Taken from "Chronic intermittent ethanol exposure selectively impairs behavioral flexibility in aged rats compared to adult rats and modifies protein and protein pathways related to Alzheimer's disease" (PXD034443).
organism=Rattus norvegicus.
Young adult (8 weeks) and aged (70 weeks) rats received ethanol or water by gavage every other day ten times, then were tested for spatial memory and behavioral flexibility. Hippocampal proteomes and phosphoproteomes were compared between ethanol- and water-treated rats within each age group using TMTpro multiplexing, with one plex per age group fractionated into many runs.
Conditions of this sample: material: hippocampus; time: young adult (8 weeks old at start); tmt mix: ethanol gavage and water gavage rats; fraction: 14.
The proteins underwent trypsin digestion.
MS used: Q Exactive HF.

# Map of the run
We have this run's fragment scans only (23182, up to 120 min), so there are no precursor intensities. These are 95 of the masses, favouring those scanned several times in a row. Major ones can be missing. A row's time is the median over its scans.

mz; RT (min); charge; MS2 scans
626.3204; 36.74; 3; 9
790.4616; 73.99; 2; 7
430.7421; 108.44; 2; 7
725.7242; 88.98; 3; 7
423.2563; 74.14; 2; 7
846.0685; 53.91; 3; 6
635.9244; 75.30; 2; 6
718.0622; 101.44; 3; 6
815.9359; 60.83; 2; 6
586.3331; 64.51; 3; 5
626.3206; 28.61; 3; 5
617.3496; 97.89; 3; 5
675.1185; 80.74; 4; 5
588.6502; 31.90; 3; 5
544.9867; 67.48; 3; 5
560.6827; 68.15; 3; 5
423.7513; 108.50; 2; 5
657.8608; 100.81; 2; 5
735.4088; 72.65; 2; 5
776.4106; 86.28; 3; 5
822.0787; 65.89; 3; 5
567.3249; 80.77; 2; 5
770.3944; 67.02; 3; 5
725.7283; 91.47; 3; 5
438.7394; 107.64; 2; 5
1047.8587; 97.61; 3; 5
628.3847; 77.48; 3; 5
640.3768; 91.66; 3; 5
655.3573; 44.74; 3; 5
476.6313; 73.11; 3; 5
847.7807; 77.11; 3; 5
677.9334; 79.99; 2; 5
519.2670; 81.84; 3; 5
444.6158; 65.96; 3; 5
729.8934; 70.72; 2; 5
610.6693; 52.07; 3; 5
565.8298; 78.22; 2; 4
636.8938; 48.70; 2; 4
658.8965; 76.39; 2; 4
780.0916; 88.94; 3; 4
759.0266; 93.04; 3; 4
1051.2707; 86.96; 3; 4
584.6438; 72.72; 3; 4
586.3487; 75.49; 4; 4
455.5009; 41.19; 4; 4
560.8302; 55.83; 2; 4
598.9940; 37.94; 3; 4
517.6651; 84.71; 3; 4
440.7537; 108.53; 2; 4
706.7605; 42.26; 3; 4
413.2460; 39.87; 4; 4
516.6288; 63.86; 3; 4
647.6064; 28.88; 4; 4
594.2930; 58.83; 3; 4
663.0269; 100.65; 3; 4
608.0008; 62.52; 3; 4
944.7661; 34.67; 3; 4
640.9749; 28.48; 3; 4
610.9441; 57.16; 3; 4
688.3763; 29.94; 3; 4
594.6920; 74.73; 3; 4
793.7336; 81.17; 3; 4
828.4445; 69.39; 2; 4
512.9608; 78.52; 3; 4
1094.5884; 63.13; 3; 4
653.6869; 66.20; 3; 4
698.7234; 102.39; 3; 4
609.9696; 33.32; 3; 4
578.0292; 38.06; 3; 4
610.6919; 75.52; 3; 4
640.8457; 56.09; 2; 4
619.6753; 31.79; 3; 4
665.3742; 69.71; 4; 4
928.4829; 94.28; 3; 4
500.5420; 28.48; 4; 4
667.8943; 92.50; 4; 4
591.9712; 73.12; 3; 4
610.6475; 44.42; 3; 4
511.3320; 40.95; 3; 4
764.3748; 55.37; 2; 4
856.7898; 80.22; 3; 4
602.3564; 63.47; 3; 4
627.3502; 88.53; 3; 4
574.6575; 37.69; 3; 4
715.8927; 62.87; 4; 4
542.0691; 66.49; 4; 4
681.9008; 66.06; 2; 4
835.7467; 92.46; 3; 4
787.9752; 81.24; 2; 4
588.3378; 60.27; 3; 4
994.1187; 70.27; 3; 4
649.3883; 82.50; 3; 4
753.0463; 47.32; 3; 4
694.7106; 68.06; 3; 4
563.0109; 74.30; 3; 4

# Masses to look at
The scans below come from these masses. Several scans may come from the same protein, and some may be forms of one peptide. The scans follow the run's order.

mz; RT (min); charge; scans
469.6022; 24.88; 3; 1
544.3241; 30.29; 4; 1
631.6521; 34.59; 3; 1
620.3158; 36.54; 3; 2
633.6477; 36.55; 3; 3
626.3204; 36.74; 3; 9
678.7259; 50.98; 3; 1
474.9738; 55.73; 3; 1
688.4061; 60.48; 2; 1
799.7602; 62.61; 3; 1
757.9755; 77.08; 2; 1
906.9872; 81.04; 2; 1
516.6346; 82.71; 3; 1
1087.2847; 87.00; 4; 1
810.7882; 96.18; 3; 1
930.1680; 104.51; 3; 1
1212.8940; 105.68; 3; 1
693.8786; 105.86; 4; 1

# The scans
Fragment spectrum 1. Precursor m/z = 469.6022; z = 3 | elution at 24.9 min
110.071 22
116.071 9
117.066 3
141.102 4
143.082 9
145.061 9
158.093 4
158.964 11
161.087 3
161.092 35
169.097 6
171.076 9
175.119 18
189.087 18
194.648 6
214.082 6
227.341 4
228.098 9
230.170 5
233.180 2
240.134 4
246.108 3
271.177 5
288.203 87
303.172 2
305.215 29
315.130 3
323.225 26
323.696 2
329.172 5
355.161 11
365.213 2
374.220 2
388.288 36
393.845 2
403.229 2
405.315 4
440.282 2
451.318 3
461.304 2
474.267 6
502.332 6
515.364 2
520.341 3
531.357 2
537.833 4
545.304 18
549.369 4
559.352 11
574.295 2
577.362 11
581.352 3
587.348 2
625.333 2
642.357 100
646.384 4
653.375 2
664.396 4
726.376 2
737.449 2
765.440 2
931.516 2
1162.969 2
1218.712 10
Annotation:
y1	175.119
y2	288.203
y3	403.229
y4	474.267
y5	545.304
y6	642.357
y7++	537.833
y8++	581.352
y9	1218.712
y10++	653.375
b2	189.087
b3	246.108
b5	765.440
y1-NH3	158.093
y2-NH3	271.177
y6-NH3	625.333
b2-H2O	171.076
b3-H2O	228.098
b4-H2O	315.130
b5-H2O++	374.220
a2	161.092
a5	737.449
SG-CO internal	117.066
PA-CO internal	141.102
AA internal	143.082
SG internal	145.061
PA internal	169.097
PAA internal	240.134
PAAD internal	355.161
SK[TMTpro]-H2O internal	502.332
SK[TMTpro] internal	520.341
GSK[TMTpro]-H2O internal	559.352
GSK[TMTpro] internal	577.362
SGSK[TMTpro] internal	664.396
cleaved tag	305.215
Shortlist: {"TSGSK[TMTpro]PAADIR": "99%"}

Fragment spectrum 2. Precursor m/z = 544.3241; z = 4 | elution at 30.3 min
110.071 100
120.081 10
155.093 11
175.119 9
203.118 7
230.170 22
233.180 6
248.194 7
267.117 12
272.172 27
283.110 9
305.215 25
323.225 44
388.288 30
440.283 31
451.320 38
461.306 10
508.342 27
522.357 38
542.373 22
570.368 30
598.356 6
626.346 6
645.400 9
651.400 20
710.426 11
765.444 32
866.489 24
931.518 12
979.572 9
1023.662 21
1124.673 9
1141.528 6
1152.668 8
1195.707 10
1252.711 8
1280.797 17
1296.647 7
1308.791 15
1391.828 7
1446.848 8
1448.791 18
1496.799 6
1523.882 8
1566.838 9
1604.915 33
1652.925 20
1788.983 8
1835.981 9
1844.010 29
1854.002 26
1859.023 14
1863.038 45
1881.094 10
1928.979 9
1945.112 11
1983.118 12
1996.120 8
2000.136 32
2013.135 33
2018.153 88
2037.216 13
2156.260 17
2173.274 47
Annotation:
y1	451.320
y2	522.357
y3	651.400
y4	765.444
y5	866.489
y6	979.572
b5	1195.707
b5++	598.356
b6	1308.791
b8	1523.882
b9	1652.925
b7-H2O	1391.828
a6	1280.797
H immonium	110.071
cleaved tag	305.215
Shortlist: {"[TMTpro]-HK[TMTpro]GTYLTNEAK[TMTpro]": "99%"}

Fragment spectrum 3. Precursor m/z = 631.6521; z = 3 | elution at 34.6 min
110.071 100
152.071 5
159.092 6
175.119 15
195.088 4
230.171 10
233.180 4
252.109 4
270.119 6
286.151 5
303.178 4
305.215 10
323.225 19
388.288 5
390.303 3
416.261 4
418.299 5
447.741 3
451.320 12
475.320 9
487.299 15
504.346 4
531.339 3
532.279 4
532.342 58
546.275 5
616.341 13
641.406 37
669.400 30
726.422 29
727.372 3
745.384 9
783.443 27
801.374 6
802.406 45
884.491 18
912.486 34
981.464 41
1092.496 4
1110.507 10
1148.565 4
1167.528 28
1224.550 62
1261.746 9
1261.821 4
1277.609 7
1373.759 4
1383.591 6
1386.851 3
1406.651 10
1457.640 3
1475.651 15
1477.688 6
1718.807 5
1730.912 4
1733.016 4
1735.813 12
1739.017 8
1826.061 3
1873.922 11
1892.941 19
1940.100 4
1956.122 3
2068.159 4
Annotation: -
Shortlist: no reliable match

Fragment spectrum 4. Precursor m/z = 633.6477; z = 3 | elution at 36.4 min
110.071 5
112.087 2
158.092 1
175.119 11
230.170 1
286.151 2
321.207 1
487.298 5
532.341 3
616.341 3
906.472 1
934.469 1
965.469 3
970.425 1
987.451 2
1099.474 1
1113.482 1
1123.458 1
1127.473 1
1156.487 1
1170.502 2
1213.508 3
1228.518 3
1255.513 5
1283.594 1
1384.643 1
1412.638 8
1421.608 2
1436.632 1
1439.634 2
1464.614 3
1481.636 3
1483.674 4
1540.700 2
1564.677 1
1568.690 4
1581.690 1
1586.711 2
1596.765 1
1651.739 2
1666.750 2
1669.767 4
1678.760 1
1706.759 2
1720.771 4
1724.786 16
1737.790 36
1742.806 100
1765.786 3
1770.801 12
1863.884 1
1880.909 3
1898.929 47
Annotation:
y1	175.119
y4	487.298
y5	616.341
y8	987.451
y14	1481.636
b3	532.341
b10	1283.594
b11	1412.638
b12	1483.674
b13	1596.765
y1-NH3	158.092
y2-NH3	286.151
y8-NH3	970.425
y9-NH3	1099.474
y10-NH3	1156.487
y11-NH3	1213.508
y14-NH3	1464.614
a11	1384.643
precursor	1898.929
H immonium	110.071
R-NH3 immonium	112.087
Shortlist: {"[TMTpro]-IGGHGGEYGEEALQR with a sodium ion in place of a proton (+21.982 Da) (unlocalised)": "90%"}

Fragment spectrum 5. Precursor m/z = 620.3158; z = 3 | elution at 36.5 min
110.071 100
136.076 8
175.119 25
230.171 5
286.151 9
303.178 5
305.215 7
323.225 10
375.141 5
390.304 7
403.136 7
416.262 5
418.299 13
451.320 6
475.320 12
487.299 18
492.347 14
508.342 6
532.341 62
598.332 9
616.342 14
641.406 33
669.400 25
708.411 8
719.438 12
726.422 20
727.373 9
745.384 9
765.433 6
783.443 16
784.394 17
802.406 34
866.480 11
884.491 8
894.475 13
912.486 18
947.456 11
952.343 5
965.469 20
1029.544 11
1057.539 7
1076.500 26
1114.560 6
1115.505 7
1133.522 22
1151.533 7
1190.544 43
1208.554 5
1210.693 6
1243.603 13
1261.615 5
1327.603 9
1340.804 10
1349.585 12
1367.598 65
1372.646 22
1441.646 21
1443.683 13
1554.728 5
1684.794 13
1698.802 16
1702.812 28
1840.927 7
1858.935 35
Relative to scan 4, this peptide measures about 40.00 Da lighter. The peaks in common include scan 4's b3, y1, y4 and y5. Moved by the same mass: scan 4's b10 to 1243.603, b11 to 1372.646, b12 to 1443.683, y14 to 1441.646.
Annotation:
y1	175.119
y2	303.178
y3	416.262
y4	487.299
y5	616.342
y6	745.384
y7	802.406
y8	965.469
y9	1076.500
y10	1133.522
y11	1190.544
y12	1327.603
y14	1441.646
b1	418.299
b2	475.320
b3	532.341
b4	669.400
b5	726.422
b6	783.443
b7	894.475
b8	1057.539
b9	1114.560
b10	1243.603
b11	1372.646
b12	1443.683
y2-NH3	286.151
y5-H2O	598.332
y6-H2O	727.373
y7-H2O	784.394
y8-H2O	947.456
y10-H2O	1115.505
y13-NH3	1367.598
b5-H2O	708.411
b6-H2O	765.433
a1	390.304
a4	641.406
a7	866.480
a8	1029.544
precursor	1858.935
H immonium	110.071
Y immonium	136.076
cleaved tag	305.215
Shortlist: {"[TMTpro]-IGGHGGE[Dehydrated]YGEEALQR": "90%"}

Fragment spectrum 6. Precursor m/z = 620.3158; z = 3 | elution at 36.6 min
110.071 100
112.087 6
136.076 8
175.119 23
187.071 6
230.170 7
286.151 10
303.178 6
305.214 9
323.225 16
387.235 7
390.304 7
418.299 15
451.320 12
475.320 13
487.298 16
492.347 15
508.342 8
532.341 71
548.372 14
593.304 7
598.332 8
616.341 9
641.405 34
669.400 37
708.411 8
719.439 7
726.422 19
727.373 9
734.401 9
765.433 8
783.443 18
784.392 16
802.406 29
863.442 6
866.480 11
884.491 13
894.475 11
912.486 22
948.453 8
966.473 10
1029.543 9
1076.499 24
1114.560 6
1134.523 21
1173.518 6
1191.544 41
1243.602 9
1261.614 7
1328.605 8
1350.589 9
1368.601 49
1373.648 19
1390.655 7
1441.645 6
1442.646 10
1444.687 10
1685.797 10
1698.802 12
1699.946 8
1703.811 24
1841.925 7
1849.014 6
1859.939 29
Annotation:
y1	175.119
y2	303.178
y4	487.298
y5	616.341
y7	802.406
y9	1076.499
y14	1441.645
b1	418.299
b2	475.320
b3	532.341
b4	669.400
b5	726.422
b6	783.443
b7	894.475
b9	1114.560
b10	1243.602
y2-NH3	286.151
y5-H2O	598.332
y6-H2O	727.373
y7-H2O	784.392
y11-NH3	1173.518
b5-H2O	708.411
b6-H2O	765.433
a1	390.304
a4	641.405
a7	866.480
GE internal	187.071
H immonium	110.071
R-NH3 immonium	112.087
Y immonium	136.076
cleaved tag	305.214
y14 M+1	1442.646
Shortlist: {"[TMTpro]-IGGHGGE[Dehydrated]YGEEALQR": "45%", "[TMTpro]-IGGHGGEYGE[Dehydrated]EALQR": "35%", "[TMTpro]-IGGHGGEYGEE[Dehydrated]ALQR": "10%"}
Localization is not certain.

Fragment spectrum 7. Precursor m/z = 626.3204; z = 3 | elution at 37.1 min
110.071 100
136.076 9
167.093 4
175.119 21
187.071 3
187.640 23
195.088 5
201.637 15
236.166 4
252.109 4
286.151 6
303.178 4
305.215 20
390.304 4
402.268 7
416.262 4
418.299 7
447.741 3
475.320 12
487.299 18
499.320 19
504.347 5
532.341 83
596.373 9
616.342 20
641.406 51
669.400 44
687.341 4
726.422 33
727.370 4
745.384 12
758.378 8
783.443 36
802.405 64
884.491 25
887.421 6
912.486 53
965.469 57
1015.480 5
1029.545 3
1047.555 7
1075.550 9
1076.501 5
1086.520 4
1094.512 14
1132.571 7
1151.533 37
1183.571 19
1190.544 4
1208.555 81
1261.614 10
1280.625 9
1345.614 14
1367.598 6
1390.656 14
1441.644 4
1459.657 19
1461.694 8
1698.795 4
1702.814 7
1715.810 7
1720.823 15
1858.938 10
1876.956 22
Relative to scan 5, the neutral mass is about 18.01 Da heavier. Shared peaks include that scan's y1, y2, y3, y4, y5, y6, y7 and y8. Shifted by that mass: that scan's b7 to 912.486, b8 to 1075.550, b9 to 1132.571, b10 to 1261.614, b11 to 1390.656.
Annotation:
y1	175.119
y2	303.178
y3	416.262
y4	487.299
y5	616.342
y6	745.384
y7	802.405
y8	965.469
y9	1094.512
y10	1151.533
y11	1208.555
y12	1345.614
y14	1459.657
b1	418.299
b2	475.320
b3	532.341
b4	669.400
b5	726.422
b6	783.443
b7	912.486
b8	1075.550
b9	1132.571
b10	1261.614
b11	1390.656
b12	1461.694
y2-NH3	286.151
y6-H2O	727.370
y9-H2O	1076.501
y11-H2O	1190.544
y14-H2O	1441.644
b7-H2O++	447.741
a1	390.304
a3	504.347
a4	641.406
a7	884.491
a8	1047.555
precursor	1876.956
GH-CO internal	167.093
GE internal	187.071
GH internal	195.088
GGH internal	252.109
H immonium	110.071
Y immonium	136.076
cleaved tag	305.215
Shortlist: {"[TMTpro]-IGGHGGEYGEEALQR": "99%"}

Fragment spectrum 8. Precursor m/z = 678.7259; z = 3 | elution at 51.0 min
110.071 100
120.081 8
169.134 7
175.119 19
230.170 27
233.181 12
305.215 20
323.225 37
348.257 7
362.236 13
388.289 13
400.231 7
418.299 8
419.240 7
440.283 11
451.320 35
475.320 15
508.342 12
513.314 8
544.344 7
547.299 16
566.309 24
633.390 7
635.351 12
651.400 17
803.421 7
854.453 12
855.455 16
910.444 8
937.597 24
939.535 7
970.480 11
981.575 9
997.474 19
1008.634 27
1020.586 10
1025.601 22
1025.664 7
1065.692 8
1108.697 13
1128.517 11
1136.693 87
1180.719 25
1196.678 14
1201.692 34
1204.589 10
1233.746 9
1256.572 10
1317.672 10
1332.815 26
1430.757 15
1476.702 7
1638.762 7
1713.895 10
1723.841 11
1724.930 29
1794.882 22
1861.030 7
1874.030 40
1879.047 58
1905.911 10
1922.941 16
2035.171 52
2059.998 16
Annotation:
y1	451.320
y2	508.342
y4	854.453
b3	633.390
b4	1065.692
b5	1180.719
cleaved tag	305.215
Shortlist: {"[TMTpro]-TNIK[TMTpro]N[Deamidated]C[Carbamidomethyl]WGK[TMTpro]": "70%"}

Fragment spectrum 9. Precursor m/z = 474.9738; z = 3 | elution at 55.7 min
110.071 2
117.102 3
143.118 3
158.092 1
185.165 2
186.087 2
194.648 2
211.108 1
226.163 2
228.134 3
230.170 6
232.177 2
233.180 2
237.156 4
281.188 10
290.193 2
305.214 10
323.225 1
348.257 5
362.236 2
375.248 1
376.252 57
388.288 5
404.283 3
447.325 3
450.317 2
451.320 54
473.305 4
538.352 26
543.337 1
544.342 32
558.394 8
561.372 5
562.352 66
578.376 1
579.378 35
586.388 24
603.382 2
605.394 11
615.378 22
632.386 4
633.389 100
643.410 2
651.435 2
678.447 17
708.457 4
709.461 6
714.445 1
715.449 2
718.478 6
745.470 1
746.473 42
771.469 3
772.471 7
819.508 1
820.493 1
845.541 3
Annotation:
y1	451.320
y1++	226.163
y2	538.352
y3	651.435
y4	708.457
b1	376.252
b2	473.305
b3	586.388
b4	714.445
b5	771.469
a1	348.257
a3	558.394
cleaved tag	305.214
y4 M+1	709.461
b4 M+1	715.449
b5 M+1	772.471
Shortlist: {"[TMTpro]-APIQGLSK[TMTpro] as its M+1 isotope": "99%"}

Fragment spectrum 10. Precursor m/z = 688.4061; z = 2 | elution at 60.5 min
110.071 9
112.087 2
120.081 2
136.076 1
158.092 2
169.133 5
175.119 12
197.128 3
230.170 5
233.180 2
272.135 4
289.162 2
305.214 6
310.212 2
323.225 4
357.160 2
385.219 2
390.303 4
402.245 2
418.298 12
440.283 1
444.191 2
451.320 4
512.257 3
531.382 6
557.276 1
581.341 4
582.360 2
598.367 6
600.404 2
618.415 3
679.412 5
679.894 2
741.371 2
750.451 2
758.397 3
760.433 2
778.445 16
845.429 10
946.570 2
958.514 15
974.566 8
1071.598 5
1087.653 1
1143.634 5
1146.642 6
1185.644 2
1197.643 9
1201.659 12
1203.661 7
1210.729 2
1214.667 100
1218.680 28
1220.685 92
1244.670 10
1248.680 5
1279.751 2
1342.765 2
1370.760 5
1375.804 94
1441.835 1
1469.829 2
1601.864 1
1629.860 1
Annotation:
y1	175.119
y2	289.162
y3	402.245
y5	598.367
y6	758.397
y7	845.429
y8	958.514
b1	418.298
b2	531.382
b3	618.415
b4	778.445
b6	974.566
b7	1087.653
y1-NH3	158.092
y2-NH3	272.135
y3-NH3	385.219
y5-NH3	581.341
y6-NH3	741.371
b3-H2O	600.404
b4-H2O	760.433
a1	390.303
a4	750.451
a6	946.570
precursor-NH3++	679.894
precursor	1375.804
PVI internal	310.212
C[Carbamidomethyl]PV internal	357.160
SC[Carbamidomethyl]PV internal	444.191
R-NH3 immonium	112.087
cleaved tag	305.214
Shortlist: {"[TMTpro]-LISC[Carbamidomethyl]PVINR": "99%"}

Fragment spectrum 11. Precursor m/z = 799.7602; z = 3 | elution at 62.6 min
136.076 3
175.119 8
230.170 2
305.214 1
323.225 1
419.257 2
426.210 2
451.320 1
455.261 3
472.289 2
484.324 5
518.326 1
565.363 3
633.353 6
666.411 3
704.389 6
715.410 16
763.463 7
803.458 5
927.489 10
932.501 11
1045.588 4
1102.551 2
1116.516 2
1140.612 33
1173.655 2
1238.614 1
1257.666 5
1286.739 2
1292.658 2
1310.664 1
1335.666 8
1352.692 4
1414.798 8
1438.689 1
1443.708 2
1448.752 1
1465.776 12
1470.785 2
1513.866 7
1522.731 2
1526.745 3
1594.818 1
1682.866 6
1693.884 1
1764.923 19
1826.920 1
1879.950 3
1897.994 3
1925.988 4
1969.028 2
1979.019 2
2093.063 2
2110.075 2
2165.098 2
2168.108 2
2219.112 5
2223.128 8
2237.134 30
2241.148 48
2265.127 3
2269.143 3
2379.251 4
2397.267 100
Annotation:
y1	175.119
y4	472.289
y7	715.410
y9	927.489
y11	1140.612
y13	1352.692
y14	1465.776
y15	1594.818
y16	1693.884
y17	1764.923
y18	1879.950
y19	1979.019
b1	419.257
b2	518.326
b3	633.353
b4	704.389
b5	803.458
b6	932.501
b7	1045.588
b9	1257.666
b11	1470.785
b13	1682.866
b15	1826.920
b16	1925.988
b18	2110.075
y4-NH3	455.261
y12-NH3	1238.614
y13-NH3	1335.666
y14-NH3	1448.752
b18-NH3	2093.063
a16	1897.994
precursor	2397.267
PDGR internal	426.210
cleaved tag	305.214
Shortlist: {"[TMTpro]-NVDAVEIPDGRPDSGVPSLR": "99%"}

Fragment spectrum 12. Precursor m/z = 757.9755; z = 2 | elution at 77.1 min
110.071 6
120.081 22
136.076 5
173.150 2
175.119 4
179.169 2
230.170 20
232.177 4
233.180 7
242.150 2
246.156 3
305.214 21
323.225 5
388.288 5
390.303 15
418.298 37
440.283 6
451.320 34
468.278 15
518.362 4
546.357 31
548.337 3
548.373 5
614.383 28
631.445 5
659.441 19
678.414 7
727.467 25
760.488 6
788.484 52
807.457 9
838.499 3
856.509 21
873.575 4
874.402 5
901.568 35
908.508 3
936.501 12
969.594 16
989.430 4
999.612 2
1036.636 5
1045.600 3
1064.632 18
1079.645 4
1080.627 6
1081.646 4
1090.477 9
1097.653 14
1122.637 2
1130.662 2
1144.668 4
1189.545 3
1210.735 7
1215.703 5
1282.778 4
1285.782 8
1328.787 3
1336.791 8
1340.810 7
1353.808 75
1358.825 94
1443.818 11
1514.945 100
Annotation:
y1	451.320
y2	614.383
y3	727.467
y4	856.509
y5	969.594
y6	1097.653
b1	418.298
b2	546.357
b3	659.441
b4	788.484
b5	901.568
b6	1064.632
y4-H2O	838.499
y6-H2O	1079.645
y6-NH3	1080.627
a1	390.303
a2	518.362
a3	631.445
a4	760.488
a5	873.575
a6	1036.636
precursor	1514.945
QL internal	242.150
Y immonium	136.076
cleaved tag	305.214
Shortlist: {"[TMTpro]-LQLELYK[TMTpro]": "99%"}

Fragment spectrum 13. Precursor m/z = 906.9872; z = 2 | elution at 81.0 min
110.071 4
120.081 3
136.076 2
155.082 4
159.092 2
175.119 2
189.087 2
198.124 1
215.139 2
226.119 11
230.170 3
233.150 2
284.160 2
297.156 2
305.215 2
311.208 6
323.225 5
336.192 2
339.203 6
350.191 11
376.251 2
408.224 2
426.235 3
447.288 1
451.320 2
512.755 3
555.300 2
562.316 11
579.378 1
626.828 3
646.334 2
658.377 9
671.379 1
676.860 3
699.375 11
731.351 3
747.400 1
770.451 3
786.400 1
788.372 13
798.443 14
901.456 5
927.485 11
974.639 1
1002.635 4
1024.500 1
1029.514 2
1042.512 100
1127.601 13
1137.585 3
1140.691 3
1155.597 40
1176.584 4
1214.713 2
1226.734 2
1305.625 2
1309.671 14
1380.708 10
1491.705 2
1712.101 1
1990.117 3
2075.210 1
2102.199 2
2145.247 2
Annotation:
y2	233.150
y7	658.377
b1	376.251
b2	447.288
b3	562.316
b4	699.375
b5	798.443
b6	927.485
b7	1042.512
b8	1155.597
b9++	626.828
b10	1309.671
b11	1380.708
b12++	747.400
y2-H2O	215.139
b7-H2O	1024.500
b7-H2O++	512.755
b8-H2O	1137.585
b10-H2O++	646.334
a4	671.379
a5	770.451
a8	1127.601
PG internal	155.082
ST internal	189.087
PGA internal	226.119
LPGA internal	339.203
PGALS internal	426.235
H immonium	110.071
cleaved tag	305.215
Shortlist: {"[TMTpro]-AADHVEDLPGALSTL": "99%"}

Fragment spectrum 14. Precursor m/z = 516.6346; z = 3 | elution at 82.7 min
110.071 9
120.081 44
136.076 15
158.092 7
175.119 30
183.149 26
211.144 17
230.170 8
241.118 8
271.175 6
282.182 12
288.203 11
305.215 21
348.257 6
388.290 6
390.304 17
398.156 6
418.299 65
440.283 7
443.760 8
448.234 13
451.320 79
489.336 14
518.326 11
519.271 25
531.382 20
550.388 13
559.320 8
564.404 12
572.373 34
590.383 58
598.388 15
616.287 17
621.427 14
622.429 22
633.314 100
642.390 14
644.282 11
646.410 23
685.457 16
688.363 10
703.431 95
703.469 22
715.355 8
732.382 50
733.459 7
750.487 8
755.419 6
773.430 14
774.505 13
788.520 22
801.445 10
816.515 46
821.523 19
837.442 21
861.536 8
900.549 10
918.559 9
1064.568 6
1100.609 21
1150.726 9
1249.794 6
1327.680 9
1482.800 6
Annotation:
y1	175.119
y2	288.203
y3	448.234
y4	519.271
y5	633.314
y6	732.382
b1	418.299
b2	531.382
b3	646.410
b4	703.431
b5	816.515
y1-NH3	158.092
y2-NH3	271.175
y5-NH3	616.287
y6-NH3	715.355
a1	390.304
a5	788.520
cleaved tag	305.215
Shortlist: {"[TMTpro]-LIDGLVNAC[Carbamidomethyl]IR": "99%"}

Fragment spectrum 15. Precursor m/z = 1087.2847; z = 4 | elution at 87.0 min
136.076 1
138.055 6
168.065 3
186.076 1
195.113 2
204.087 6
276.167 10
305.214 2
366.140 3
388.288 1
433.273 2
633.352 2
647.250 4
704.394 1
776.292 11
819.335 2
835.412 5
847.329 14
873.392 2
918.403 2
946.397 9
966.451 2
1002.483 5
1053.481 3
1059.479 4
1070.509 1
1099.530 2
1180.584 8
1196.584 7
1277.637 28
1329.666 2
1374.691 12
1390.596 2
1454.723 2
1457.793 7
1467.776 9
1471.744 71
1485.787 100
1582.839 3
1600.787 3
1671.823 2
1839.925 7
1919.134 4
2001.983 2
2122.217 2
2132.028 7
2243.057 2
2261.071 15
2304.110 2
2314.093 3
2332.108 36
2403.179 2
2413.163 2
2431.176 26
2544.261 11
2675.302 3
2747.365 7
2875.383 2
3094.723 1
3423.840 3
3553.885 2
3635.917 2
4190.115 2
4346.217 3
Annotation:
y2	276.167
y6	704.394
y10	1180.584
y11	1277.637
y12	1374.691
y13	1471.744
y14	1600.787
y15	1671.823
b1	433.273
b3	633.352
b5	835.412
b6	966.451
b7	1053.481
b8	1485.787
b9	1582.839
b11	1839.925
b13	2132.028
b14	2261.071
b15	2332.108
b16	2431.176
b17	2544.261
b18	2675.302
b20	2875.383
y13-NH3	1454.723
y20-NH3++	1099.530
b8-H2O	1467.776
b14-H2O	2243.057
b15-H2O	2314.093
b16-H2O	2413.163
a8	1457.793
a15	2304.110
a16	2403.179
PP internal	195.113
PPC[Carbamidomethyl]YE internal	647.250
PPC[Carbamidomethyl]YEE internal	776.292
Y immonium	136.076
cleaved tag	305.214
Shortlist: {"[TMTpro]-QAESDMSK[TMTpro]PPC[Carbamidomethyl]YEEAVLMAEPPPPYSEVLTDTR": "99%"}

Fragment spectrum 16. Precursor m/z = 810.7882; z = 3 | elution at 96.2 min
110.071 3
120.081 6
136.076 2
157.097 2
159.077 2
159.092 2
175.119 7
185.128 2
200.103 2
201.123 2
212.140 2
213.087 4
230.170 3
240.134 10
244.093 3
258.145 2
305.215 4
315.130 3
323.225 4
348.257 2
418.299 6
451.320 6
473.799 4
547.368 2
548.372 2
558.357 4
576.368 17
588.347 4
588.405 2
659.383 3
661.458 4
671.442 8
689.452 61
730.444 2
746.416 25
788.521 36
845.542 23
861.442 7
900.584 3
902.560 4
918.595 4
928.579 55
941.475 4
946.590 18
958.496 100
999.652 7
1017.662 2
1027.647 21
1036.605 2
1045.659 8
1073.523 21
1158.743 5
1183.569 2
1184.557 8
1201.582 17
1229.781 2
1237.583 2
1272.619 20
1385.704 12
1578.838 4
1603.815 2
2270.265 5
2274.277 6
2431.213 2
Annotation:
y1	175.119
y5	588.347
y6	659.383
y7	746.416
y8	861.442
y9	958.496
y10	1073.523
y11	1201.582
y12	1272.619
y13	1385.704
b1	418.299
b3	576.368
b4	689.452
b5	788.521
b6	845.542
b7	946.590
b8	1045.659
b9	1158.743
b10	1229.781
y9-NH3	941.475
y11-H2O	1183.569
y11-NH3	1184.557
b3-H2O	558.357
b4-H2O	671.442
b7-H2O	928.579
b8-H2O	1027.647
a3	548.372
a4	661.458
a7	918.595
a8	1017.662
VG internal	157.097
GT internal	159.077
LA internal	185.128
AQ internal	200.103
TV internal	201.123
DP internal	213.087
VGT-H2O internal	240.134
QD internal	244.093
VGT internal	258.145
AQD internal	315.130
cleaved tag	305.215
Shortlist: {"[TMTpro]-IGTIVGTVLAQDPDSANSLVR": "99%"}

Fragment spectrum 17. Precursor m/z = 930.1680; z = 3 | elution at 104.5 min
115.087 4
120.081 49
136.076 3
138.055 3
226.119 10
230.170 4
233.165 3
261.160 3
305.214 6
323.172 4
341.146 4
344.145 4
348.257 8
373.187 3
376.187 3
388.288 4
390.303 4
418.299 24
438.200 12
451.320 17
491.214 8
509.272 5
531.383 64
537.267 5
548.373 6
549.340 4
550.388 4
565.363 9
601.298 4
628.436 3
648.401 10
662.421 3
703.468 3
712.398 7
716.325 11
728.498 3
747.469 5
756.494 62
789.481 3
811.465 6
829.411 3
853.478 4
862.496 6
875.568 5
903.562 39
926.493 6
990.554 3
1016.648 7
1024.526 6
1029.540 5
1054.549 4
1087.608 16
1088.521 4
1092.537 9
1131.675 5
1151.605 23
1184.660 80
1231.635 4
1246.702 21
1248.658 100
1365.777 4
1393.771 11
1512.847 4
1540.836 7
Annotation:
y1	451.320
y2	565.363
y3	712.398
y4	811.465
y5	926.493
y6	1054.549
y7	1151.605
y8	1248.658
y11++	829.411
b1	418.299
b2	531.383
b3	628.436
b4	756.494
b5	903.562
b6	1016.648
b7	1131.675
b8	1246.702
b9	1393.771
b10	1540.836
y3-CH4SO	648.401
y4-CH4SO	747.469
y5-CH4SO	862.496
y6-CH4SO	990.554
y7-CH4SO	1087.608
y8-CH4SO	1184.660
y8-NH3	1231.635
a1	390.303
a4	728.498
a5	875.568
a9	1365.777
a10	1512.847
PQ internal	226.119
FL-CO internal	233.165
FL internal	261.160
PPQ internal	323.172
PQD internal	341.146
LDD internal	344.145
PQF internal	373.187
FLD internal	376.187
PPQD internal	438.200
FLDD internal	491.214
PPQDV internal	537.267
PQFLD internal	601.298
PQFLDD internal	716.325
F immonium	120.081
cleaved tag	305.214
Shortlist: {"[TMTpro]-ILPQFLDDFFPPQDVM[Oxidation]NK[TMTpro]": "99%"}

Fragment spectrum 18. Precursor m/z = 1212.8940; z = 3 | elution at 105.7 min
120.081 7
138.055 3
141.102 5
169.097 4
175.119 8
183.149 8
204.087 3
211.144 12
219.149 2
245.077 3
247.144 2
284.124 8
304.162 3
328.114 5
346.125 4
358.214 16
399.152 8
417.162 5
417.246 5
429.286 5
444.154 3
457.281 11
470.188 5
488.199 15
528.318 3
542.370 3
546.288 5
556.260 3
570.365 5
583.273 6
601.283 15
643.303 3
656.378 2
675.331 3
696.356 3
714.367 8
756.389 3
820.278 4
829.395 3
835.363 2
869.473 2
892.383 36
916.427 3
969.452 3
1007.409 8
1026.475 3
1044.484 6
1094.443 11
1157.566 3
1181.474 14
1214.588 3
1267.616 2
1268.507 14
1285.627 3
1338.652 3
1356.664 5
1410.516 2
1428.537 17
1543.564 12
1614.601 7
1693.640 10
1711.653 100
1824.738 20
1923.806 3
Annotation:
y1	175.119
y2	304.162
y3	417.246
y4	546.288
y5	675.331
y6	835.363
y7	892.383
y8	1007.409
y9	1094.443
y10	1181.474
y11	1268.507
y12	1428.537
y13	1543.564
y14	1614.601
y15	1711.653
y16	1824.738
y17	1923.806
b2	245.077
b3	346.125
b4	417.162
b5	488.199
b6	601.283
b7	714.367
b8	829.395
b9	916.427
b11	1044.484
b12	1157.566
b13	1214.588
b14	1285.627
b15	1356.664
y12-H2O	1410.516
y15-H2O	1693.640
b3-H2O	328.114
b4-H2O	399.152
b5-H2O	470.188
b6-H2O	583.273
b7-H2O	696.356
b10-H2O	969.452
b11-H2O	1026.475
b14-H2O	1267.616
b15-H2O	1338.652
AP-CO internal	141.102
AP internal	169.097
PL-CO internal	183.149
PL internal	211.144
FV-CO internal	219.149
FV internal	247.144
PAD internal	284.124
PLF internal	358.214
PADC[Carbamidomethyl] internal	444.154
PLFV internal	457.281
PLFVL internal	570.365
F immonium	120.081
Shortlist: {"DETAALLDSAGLGAAPLFVLPADC[Carbamidomethyl]SSSDGC[Carbamidomethyl]EELER": "99%"}

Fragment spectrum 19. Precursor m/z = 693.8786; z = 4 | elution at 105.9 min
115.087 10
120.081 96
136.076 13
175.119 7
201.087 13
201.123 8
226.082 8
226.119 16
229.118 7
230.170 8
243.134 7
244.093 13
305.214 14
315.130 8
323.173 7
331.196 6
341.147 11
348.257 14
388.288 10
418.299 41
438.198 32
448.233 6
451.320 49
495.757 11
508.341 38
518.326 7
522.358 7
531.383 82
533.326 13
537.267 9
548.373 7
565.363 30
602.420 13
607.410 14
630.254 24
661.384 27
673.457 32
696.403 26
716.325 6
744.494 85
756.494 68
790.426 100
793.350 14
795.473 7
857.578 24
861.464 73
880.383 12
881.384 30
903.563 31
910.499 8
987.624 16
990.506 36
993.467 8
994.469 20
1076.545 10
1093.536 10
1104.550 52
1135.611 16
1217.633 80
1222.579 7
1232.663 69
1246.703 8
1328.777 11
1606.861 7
Compared with scan 17, this peptide measures about 16.00 Da lighter. Shared peaks include that scan's b1, b2, b4, b5, b8, y1 and y2. Shifted by that mass: that scan's y3 to 696.403, y4 to 795.473, y5 to 910.499, y7 to 1135.611, y8 to 1232.663.
Annotation:
y1	451.320
y2	565.363
y3	696.403
y4	795.473
y5	910.499
y7	1135.611
y8	1232.663
b1	418.299
b2	531.383
b4	756.494
b5	903.563
b8	1246.703
PPQ internal	323.173
PQD internal	341.147
PPQD internal	438.198
PPQDV internal	537.267
PQFLDD internal	716.325
F immonium	120.081
cleaved tag	305.214
Shortlist: {"[TMTpro]-ILPQFLDDFFPPQDVMNK[TMTpro]": "99%"}

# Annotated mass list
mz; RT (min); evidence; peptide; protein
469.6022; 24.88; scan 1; TSGSK[TMTpro]PAADIR; Cadm2
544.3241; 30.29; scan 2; [TMTpro]-HK[TMTpro]GTYLTNEAK[TMTpro]; Cadm2
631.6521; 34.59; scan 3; unlabelled; -
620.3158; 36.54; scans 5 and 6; [TMTpro]-IGGHGGE[Dehydrated]YGEEALQR; Hba1 (or a close relative)
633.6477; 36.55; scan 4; [TMTpro]-IGGHGGEYGEEALQR, carrying a sodium ion in place of a proton (+21.982 Da) at an undetermined site; Hba1 (or a close relative)
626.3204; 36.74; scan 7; [TMTpro]-IGGHGGEYGEEALQR; Hba1 (or a close relative)
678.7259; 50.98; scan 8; [TMTpro]-TNIK[TMTpro]N[Deamidated]C[Carbamidomethyl]WGK[TMTpro] (uncertain); Hba1 (or a close relative), if the peptide is right
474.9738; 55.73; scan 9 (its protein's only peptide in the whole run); [TMTpro]-APIQGLSK[TMTpro] as its M+1 isotope; Cfap418 (rests on one peptide)
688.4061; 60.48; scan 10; [TMTpro]-LISC[Carbamidomethyl]PVINR; Htt
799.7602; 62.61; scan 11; [TMTpro]-NVDAVEIPDGRPDSGVPSLR; Irgq
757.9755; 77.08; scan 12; [TMTpro]-LQLELYK[TMTpro]; Htt
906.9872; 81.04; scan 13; [TMTpro]-AADHVEDLPGALSTL; Hba1 (or a close relative)
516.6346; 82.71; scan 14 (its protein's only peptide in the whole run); [TMTpro]-LIDGLVNAC[Carbamidomethyl]IR; Tmem94 (rests on one peptide)
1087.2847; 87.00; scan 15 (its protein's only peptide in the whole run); [TMTpro]-QAESDMSK[TMTpro]PPC[Carbamidomethyl]YEEAVLMAEPPPPYSEVLTDTR; Prr7 (rests on one peptide)
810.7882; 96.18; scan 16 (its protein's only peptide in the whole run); [TMTpro]-IGTIVGTVLAQDPDSANSLVR; Cdh18 (rests on one peptide)
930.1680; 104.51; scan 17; [TMTpro]-ILPQFLDDFFPPQDVM[Oxidation]NK[TMTpro]; Htt
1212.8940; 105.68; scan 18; DETAALLDSAGLGAAPLFVLPADC[Carbamidomethyl]SSSDGC[Carbamidomethyl]EELER; Irgq
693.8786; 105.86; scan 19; [TMTpro]-ILPQFLDDFFPPQDVMNK[TMTpro]; Htt

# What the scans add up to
- Scans 1 and 2: 2 peptides of Cell adhesion molecule 2 (Cadm2, Q1WIM2). These scans cover residues 148-158 and 395-405 of its 435 residues.
- Scans 4, 5, 6, 7 and 13: 2 peptides of Hemoglobin subunit alpha-1/2 (Hba1, P01946). These scans cover residues 18-32 and 70-84 of its 142 residues. Scan 8 may belong here too.
- Scans 10, 12, 17 and 19: 3 peptides of Huntingtin (Htt, P51111). These scans cover residues 136-142, 1676-1684 and 2947-2964 of its 3110 residues.
- Scans 11 and 18: 2 peptides of Immunity-related GTPase Q (Irgq, A0ABK0M2S5). These scans cover residues 151-170 and 249-283 of its 703 residues.